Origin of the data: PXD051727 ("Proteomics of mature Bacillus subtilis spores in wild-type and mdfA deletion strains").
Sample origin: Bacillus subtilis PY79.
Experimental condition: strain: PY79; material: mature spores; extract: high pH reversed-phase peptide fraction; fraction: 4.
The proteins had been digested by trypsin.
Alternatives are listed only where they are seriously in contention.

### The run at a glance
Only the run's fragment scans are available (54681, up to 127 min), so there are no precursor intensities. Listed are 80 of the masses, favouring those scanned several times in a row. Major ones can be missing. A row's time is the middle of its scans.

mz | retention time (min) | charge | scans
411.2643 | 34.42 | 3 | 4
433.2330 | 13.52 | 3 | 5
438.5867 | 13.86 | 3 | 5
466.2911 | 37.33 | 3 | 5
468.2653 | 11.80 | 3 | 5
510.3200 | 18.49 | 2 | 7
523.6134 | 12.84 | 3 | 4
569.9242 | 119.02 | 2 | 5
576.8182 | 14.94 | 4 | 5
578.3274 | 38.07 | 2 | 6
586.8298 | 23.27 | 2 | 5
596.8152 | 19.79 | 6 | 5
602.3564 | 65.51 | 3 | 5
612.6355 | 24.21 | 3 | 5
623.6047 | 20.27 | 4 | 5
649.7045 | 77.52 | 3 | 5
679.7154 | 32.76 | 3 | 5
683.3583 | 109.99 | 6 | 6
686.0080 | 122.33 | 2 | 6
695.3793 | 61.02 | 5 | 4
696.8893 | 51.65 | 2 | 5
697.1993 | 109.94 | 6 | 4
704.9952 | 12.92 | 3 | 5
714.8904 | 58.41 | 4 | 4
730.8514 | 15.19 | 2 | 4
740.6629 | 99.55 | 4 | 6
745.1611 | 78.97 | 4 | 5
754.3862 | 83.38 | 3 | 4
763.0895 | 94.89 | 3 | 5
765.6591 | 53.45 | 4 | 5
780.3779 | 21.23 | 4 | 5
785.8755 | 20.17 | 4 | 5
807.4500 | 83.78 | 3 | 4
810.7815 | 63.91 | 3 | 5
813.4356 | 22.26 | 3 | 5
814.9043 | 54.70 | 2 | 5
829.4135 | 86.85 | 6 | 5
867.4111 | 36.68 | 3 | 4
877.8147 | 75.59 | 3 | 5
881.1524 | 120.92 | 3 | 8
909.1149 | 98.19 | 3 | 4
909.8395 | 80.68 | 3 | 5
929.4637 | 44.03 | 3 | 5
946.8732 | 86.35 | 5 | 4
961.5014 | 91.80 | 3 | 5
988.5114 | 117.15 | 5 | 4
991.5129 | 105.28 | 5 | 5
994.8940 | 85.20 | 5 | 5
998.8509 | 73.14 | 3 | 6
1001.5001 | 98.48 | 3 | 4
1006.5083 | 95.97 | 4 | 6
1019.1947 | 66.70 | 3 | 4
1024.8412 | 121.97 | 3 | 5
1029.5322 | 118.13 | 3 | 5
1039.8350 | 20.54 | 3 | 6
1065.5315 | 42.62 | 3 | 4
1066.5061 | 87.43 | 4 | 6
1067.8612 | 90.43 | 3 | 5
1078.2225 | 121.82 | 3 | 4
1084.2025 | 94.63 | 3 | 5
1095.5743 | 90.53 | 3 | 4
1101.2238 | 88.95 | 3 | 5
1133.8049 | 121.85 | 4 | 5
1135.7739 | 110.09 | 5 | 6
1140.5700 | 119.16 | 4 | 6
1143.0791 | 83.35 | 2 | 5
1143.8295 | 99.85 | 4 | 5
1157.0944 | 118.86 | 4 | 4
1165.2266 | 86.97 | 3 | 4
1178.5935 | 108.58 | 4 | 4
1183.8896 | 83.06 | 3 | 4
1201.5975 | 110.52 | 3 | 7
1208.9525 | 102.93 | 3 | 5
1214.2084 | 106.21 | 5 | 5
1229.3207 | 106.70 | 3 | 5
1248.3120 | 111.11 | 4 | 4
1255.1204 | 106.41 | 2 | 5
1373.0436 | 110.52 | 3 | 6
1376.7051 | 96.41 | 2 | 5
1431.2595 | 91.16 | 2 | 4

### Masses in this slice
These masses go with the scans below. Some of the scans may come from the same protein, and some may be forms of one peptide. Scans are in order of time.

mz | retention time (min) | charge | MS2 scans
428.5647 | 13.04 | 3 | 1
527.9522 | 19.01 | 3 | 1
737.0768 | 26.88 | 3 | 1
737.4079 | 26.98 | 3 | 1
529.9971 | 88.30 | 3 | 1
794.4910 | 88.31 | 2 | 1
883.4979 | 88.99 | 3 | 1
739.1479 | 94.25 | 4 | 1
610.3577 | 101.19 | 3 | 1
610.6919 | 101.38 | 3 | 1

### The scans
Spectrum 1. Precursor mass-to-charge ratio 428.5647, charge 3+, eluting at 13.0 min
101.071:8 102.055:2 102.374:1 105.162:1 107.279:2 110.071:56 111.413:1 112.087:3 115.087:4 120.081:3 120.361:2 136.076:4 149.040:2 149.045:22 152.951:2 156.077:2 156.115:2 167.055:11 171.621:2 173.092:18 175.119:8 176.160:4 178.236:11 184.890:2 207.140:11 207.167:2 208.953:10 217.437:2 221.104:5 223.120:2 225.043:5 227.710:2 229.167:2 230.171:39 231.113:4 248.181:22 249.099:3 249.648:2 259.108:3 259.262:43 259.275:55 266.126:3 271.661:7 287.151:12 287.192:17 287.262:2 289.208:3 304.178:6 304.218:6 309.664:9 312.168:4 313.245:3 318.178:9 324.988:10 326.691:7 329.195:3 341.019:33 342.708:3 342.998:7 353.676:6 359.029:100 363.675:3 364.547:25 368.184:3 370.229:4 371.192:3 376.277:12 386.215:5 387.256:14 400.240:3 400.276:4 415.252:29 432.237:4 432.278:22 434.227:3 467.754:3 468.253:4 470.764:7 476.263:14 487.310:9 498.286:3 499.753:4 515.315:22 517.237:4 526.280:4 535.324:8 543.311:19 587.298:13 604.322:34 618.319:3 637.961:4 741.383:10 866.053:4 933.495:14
Possible identities:
- [TMT6plex]-GQQHQFRPG (99%)
Protein: Uncharacterized protein YjzC (yjzC, O34585)
What each peak is:
173.09	y2
329.20	y3
476.26	y4
604.32	y5
741.38	y6
371.19	y6^2+
287.19	b1
415.25	b2
543.31	b3
312.17	y3-17
587.30	y5-17
526.28	b3-17
387.26	a2
515.32	a3
432.24	int QFR
101.07	immonium Q
110.07	immonium H
112.09	immonium R-17
120.08	immonium F
230.17	whole tag

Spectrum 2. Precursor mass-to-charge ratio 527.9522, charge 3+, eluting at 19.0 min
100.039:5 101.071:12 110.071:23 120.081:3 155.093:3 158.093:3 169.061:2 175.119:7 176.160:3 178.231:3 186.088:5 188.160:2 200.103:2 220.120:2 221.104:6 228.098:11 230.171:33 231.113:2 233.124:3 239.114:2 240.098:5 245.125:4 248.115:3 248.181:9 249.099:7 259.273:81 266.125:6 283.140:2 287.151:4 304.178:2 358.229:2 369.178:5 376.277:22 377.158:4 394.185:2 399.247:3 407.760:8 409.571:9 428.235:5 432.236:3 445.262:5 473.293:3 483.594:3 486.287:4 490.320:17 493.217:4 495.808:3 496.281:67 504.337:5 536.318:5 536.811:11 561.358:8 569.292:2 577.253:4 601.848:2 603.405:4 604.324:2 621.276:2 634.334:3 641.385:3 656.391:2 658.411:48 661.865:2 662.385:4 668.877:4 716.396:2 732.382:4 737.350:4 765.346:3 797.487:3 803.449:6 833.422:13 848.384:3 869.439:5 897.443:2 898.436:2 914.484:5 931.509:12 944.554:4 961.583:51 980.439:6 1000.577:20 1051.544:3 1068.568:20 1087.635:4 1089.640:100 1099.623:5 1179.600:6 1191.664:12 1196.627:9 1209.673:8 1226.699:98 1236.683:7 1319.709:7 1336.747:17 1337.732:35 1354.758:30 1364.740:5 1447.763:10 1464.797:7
Possible identities:
- [Acetyl]-GQQHQFRPGQK[TMT6plex] (99%)
Protein: Uncharacterized protein YjzC (yjzC, O34585)
What each peak is:
376.28	y1
504.34	y2
561.36	y3
658.41	y4
407.76	y5^2+
961.58	y6
1089.64	y7
1226.70	y8
409.57	y8^3+
1354.76	y9
100.04	b1
228.10	b2
493.22	b4
621.28	b5
641.39	y4-17
797.49	y5-17
399.25	y5-17^2+
944.55	y6-17
536.81	y7-17^2+
1209.67	y8-17
1337.73	y9-17
200.10	a2
158.09	int GQ-28
186.09	int GQ
266.13	int QH
283.14	int PGQ
304.18	int FR
394.19	int QQH
432.24	int QFR
569.29	int HQFR
101.07	immonium Q
110.07	immonium H
120.08	immonium F
230.17	whole tag

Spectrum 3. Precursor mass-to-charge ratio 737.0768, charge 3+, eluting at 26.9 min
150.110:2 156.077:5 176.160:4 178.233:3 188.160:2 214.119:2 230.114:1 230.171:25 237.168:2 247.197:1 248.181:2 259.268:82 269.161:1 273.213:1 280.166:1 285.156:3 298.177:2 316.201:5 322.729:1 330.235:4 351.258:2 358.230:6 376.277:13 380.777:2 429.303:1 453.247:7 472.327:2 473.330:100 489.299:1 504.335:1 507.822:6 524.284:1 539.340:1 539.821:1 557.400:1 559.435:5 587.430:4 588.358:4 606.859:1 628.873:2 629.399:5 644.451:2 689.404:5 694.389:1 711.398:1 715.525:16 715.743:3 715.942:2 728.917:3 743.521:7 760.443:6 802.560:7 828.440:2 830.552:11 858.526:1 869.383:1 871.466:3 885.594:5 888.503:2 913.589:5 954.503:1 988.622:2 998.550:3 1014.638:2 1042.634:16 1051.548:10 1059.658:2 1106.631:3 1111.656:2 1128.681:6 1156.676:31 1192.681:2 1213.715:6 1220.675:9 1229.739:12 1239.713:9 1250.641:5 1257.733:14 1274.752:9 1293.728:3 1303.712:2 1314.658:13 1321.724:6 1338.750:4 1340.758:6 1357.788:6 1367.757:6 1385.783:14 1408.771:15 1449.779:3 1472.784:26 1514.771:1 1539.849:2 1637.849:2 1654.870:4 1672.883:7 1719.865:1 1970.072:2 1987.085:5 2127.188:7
Possible identities:
- [TMT6plex]-K[TMT6plex]GVSM[Oxidation]ENTQATDPK[TMT6plex] (99%)
Protein: Spore germination protein KC (gerKC, P49941)
What each peak is:
376.28	y1
473.33	y2
237.17	y2^2+
588.36	y3
689.40	y4
760.44	y5
888.50	y6
587.43	b1
644.45	b2
322.73	b2^2+
743.52	b3
830.55	b4
489.30	b5^2+
1106.63	b6
1220.68	b7
1321.72	b8
1449.78	b9
913.59	b5-64
1042.63	b6-64
1156.68	b7-64
1303.71	b8-18
1385.78	b9-64
1719.87	b12-17
559.44	a1
715.53	a3
802.56	a4
1192.68	a7
1293.73	a8
715.74	p-64^3+
230.17	whole tag

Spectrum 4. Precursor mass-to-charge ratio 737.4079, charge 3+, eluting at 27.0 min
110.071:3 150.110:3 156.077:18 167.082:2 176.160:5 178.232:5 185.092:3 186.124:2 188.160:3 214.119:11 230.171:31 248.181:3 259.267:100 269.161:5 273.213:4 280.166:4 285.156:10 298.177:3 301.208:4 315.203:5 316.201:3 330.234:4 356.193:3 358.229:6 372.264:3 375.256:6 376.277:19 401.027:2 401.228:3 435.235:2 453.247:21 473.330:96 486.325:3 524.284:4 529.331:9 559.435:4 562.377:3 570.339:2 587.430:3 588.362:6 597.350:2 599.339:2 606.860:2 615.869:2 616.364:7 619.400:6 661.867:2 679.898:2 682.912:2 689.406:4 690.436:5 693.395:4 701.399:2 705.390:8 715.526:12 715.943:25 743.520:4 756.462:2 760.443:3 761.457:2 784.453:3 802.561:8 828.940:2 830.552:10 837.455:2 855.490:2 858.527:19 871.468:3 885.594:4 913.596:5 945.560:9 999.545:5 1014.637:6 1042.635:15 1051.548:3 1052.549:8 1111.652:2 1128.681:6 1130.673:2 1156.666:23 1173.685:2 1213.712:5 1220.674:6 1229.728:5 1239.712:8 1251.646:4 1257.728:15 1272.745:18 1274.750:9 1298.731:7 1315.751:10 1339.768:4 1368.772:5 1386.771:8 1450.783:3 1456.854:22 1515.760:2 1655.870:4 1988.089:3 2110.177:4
Possible identities:
- [TMT6plex]-K[TMT6plex]GVSM[Oxidation]ENTQATDPK[TMT6plex] selected as M+1 (95%)
Protein: Spore germination protein KC (gerKC, P49941)
What each peak is:
376.28	y1
473.33	y2
588.36	y3
689.41	y4
760.44	y5
587.43	b1
743.52	b3
372.26	b3^2+
830.55	b4
1220.67	b7
871.47	y6-17
913.60	b5-64
1042.64	b6-64
1257.73	b8-64
559.44	a1
715.53	a3
802.56	a4
230.17	whole tag

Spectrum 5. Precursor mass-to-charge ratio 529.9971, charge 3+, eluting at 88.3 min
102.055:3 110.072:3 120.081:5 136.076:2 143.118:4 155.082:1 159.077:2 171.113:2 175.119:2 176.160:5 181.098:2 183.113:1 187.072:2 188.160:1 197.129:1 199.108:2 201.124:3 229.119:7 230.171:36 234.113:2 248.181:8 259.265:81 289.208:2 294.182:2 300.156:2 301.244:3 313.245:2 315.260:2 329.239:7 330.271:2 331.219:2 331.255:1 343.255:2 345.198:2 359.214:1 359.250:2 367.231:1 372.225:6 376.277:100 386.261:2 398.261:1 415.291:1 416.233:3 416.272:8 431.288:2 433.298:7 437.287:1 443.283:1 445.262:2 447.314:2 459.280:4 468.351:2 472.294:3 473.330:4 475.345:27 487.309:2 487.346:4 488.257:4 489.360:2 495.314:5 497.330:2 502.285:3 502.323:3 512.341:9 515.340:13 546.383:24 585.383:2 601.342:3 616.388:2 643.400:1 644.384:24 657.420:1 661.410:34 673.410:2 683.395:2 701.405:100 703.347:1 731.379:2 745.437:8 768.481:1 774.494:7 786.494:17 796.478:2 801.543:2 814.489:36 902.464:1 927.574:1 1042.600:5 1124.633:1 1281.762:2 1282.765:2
Possible identities:
- [TMT6plex]-VSVEGIIDAVK[TMT6plex] (99%)
Protein: Spore germination protein KC (gerKC, P49941)
What each peak is:
376.28	y1
475.35	y2
546.38	y3
661.41	y4
774.49	y5
329.24	b1
416.27	b2
515.34	b3
644.38	b4
701.41	b5
814.49	b6
927.57	b7
1042.60	b8
359.25	y1-17
643.40	y4-18
398.26	b2-18
497.33	b3-18
683.40	b5-18
796.48	b6-18
301.24	a1
487.35	a3
616.39	a4
673.41	a5
786.49	a6
143.12	int GI-28
159.08	int EG-28
171.11	int GI
187.07	int EG
201.12	int VE-28
229.12	int VE
300.16	int EGI
102.06	immonium E
230.17	whole tag

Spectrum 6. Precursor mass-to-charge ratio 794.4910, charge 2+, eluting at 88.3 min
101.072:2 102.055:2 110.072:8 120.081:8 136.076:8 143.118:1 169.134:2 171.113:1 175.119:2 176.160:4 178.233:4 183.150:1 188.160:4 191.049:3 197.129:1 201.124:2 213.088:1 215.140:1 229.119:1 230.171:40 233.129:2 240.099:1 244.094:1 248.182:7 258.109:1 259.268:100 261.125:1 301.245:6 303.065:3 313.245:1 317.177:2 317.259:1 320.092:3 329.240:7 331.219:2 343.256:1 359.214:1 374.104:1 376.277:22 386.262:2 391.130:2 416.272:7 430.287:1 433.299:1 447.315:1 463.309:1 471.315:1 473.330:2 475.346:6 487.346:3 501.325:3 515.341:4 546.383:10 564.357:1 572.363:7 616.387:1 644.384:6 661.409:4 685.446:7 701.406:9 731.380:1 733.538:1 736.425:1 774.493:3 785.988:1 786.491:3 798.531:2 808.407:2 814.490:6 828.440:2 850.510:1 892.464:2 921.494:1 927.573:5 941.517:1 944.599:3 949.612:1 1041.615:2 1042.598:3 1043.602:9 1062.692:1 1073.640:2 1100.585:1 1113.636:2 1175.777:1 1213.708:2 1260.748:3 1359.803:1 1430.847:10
Same neutral mass as scan 5, at another charge and at about the same time. Recurring here: scan 5's b6, b7, b8, y1, y2, y3, y4 and y5.
Possible identities:
- [TMT6plex]-VSVEGIIDAVK[TMT6plex] (99%)
Protein: Spore germination protein KC (gerKC, P49941)
What each peak is:
376.28	y1
475.35	y2
546.38	y3
661.41	y4
774.49	y5
944.60	y7
1073.64	y8
329.24	b1
416.27	b2
515.34	b3
644.38	b4
701.41	b5
814.49	b6
927.57	b7
1042.60	b8
1113.64	b9
301.25	a1
487.35	a3
616.39	a4
786.49	a6
102.06	immonium E
230.17	whole tag

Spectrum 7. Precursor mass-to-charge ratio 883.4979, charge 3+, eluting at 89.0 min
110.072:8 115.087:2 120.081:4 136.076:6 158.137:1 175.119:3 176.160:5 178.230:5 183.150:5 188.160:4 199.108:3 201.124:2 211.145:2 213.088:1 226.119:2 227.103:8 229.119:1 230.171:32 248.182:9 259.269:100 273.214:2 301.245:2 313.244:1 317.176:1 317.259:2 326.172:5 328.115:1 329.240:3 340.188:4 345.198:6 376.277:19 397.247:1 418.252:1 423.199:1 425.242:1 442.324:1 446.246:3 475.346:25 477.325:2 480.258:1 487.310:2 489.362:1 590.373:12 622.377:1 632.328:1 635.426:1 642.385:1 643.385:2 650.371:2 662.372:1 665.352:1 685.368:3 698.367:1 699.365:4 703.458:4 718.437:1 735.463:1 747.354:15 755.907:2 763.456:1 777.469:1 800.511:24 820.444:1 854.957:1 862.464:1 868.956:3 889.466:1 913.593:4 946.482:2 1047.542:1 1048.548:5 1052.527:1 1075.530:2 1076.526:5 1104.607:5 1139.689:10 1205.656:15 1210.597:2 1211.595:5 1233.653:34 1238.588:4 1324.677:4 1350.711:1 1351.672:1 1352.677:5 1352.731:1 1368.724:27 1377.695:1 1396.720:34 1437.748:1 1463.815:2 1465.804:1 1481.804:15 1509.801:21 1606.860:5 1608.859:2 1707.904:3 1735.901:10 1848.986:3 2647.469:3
Possible identities:
- [TMT6plex]-DTWDK[TMT6plex]EYLPELPIDVK[TMT6plex] (99%)
Protein: Spore germination protein KC (gerKC, P49941)
What each peak is:
376.28	y1
475.35	y2
590.37	y3
703.46	y4
800.51	y5
913.59	y6
1139.69	y8
345.20	b1
446.25	b2
632.33	b3
747.35	b4
1104.61	b5
1233.65	b6
1396.72	b7
1509.80	b8
1606.86	b9
1735.90	b10
1848.99	b11
418.25	a2
1205.66	a6
1368.72	a7
1481.80	a8
1707.90	a10
326.17	int PID
340.19	int LPE
425.24	int PIDV
650.37	int K[TMT6plex]EY
665.35	int PELPID
763.46	int K[TMT6plex]EYL
136.08	immonium Y
230.17	whole tag

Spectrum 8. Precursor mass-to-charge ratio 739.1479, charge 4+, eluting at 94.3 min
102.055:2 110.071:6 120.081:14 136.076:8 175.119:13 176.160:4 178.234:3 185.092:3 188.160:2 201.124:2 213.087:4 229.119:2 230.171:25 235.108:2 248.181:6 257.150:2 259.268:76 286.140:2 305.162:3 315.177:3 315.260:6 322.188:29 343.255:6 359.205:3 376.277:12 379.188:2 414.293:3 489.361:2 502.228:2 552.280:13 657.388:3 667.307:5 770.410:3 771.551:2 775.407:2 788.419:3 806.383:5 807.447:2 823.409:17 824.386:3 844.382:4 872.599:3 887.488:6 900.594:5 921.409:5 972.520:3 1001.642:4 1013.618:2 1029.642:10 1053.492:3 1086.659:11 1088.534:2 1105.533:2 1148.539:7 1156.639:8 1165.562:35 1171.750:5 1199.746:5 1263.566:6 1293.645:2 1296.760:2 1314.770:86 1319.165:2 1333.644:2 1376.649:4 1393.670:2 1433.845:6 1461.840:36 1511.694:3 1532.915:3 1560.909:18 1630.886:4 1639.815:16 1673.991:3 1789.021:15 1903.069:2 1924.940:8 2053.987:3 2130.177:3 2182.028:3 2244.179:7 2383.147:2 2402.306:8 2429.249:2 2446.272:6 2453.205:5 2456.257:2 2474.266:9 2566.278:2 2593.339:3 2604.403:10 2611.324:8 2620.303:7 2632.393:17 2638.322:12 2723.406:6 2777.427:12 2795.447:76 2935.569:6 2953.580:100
Possible identities:
- [TMT6plex]-LAK[TMT6plex]EEGLDFVLDNLDRDTEFR (99%)
Protein: Spore germination protein KC (gerKC, P49941)
What each peak is:
175.12	y1
322.19	y2
552.28	y4
667.31	y5
823.41	y6
1165.56	y9
1393.67	y11
1639.82	y13
1924.94	y16
2053.99	y17
2611.32	y20
343.26	b1
414.29	b2
771.55	b3
900.59	b4
1029.64	b5
1086.66	b6
1199.75	b7
1314.77	b8
1461.84	b9
1560.91	b10
1673.99	b11
1789.02	b12
1903.07	b13
2402.31	b17
2632.39	b19
305.16	y2-17
806.38	y6-17
921.41	y7-17
1148.54	y9-17
1263.57	y10-17
1376.65	y11-17
1296.76	b8-18
315.26	a1
872.60	a4
1001.64	a5
1171.75	a7
1433.85	a9
1532.92	a10
2604.40	a19
2953.58	p
201.12	int LD-28
229.12	int LD
286.14	int GLD
502.23	int RDTE
102.06	immonium E
120.08	immonium F
230.17	whole tag

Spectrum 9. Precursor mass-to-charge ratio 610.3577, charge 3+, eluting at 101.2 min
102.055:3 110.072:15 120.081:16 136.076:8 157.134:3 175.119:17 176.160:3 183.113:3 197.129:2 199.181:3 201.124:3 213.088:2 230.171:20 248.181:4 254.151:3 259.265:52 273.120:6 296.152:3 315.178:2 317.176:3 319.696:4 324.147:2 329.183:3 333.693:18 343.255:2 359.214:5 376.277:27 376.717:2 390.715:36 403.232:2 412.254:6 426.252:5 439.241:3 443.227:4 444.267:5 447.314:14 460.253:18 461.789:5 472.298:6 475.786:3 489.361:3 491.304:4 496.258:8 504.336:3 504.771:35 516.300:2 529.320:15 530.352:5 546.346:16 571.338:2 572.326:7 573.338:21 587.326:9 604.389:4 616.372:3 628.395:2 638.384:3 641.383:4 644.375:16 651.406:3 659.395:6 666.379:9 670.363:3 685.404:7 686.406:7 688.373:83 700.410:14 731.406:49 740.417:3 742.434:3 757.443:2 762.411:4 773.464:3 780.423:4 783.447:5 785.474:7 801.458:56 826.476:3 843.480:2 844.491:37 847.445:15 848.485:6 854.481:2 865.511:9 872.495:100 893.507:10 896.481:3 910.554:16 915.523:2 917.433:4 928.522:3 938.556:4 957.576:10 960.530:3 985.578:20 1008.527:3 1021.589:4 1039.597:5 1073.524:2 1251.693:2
Possible identities:
- [TMT6plex]-ELTDLAIISAIGIDR (99%)
Protein: Spore germination protein KC (gerKC, P49941)
What each peak is:
175.12	y1
403.23	y3
460.25	y4
644.38	y6
731.41	y7
844.49	y8
957.58	y9
359.21	b1
472.30	b2
688.37	b4
801.46	b5
872.50	b6
985.58	b7
273.12	y2-17
443.23	y4-17
826.48	y8-18
670.36	b4-18
783.45	b5-18
854.48	b6-18
773.46	a5
183.11	int IS-18
201.12	int IS
329.18	int SAIG
102.06	immonium E
230.17	whole tag

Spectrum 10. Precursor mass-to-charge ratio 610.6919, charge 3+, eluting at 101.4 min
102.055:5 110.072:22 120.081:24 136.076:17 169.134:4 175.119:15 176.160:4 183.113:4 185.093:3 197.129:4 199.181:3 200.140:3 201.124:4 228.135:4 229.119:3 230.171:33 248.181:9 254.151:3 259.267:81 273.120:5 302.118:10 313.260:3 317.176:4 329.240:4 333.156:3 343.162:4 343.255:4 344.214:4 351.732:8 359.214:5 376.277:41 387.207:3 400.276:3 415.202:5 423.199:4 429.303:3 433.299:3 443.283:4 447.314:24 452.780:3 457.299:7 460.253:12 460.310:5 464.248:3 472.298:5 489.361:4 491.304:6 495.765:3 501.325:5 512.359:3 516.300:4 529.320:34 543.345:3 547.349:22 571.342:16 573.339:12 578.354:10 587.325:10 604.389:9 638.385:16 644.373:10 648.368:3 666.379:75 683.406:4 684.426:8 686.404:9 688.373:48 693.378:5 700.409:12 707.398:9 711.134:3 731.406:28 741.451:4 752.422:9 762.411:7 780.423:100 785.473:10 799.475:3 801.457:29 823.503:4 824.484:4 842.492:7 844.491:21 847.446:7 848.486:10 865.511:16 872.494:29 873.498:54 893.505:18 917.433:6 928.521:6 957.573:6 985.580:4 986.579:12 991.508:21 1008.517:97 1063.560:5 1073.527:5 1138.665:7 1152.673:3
Possible identities:
- [TMT6plex]-ELTDLAIISAIGIDR selected as M+1 (99%)
Protein: Spore germination protein KC (gerKC, P49941)
What each peak is:
175.12	y1
460.25	y4
644.37	y6
731.41	y7
844.49	y8
957.57	y9
359.21	b1
472.30	b2
688.37	b4
801.46	b5
872.49	b6
985.58	b7
273.12	y2-17
102.06	immonium E
230.17	whole tag
873.50	b6 iso1
986.58	b7 iso1

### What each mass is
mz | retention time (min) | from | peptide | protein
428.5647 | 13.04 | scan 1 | [TMT6plex]-GQQHQFRPG | yjzC
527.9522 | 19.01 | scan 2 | [Acetyl]-GQQHQFRPGQK[TMT6plex] | yjzC
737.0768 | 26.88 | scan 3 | [TMT6plex]-K[TMT6plex]GVSM[Oxidation]ENTQATDPK[TMT6plex] | gerKC
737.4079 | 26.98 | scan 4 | [TMT6plex]-K[TMT6plex]GVSM[Oxidation]ENTQATDPK[TMT6plex] selected as M+1 | gerKC
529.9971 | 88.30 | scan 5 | [TMT6plex]-VSVEGIIDAVK[TMT6plex] | gerKC
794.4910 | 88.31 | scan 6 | [TMT6plex]-VSVEGIIDAVK[TMT6plex] | gerKC
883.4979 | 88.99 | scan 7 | [TMT6plex]-DTWDK[TMT6plex]EYLPELPIDVK[TMT6plex] | gerKC
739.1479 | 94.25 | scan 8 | [TMT6plex]-LAK[TMT6plex]EEGLDFVLDNLDRDTEFR | gerKC
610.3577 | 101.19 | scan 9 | [TMT6plex]-ELTDLAIISAIGIDR | gerKC
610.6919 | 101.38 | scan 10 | [TMT6plex]-ELTDLAIISAIGIDR selected as M+1 | gerKC

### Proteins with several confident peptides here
- Scans 1 and 2: 2 peptides of Uncharacterized protein YjzC (yjzC, O34585). These scans cover residues 2-12 of its 59 residues.
- Scans 3, 4, 5, 6, 7, 8, 9 and 10: 5 peptides of Spore germination protein KC (gerKC, P49941). These scans cover residues 26-40, 112-132, 209-222, 300-310 and 370-385 of its 407 residues.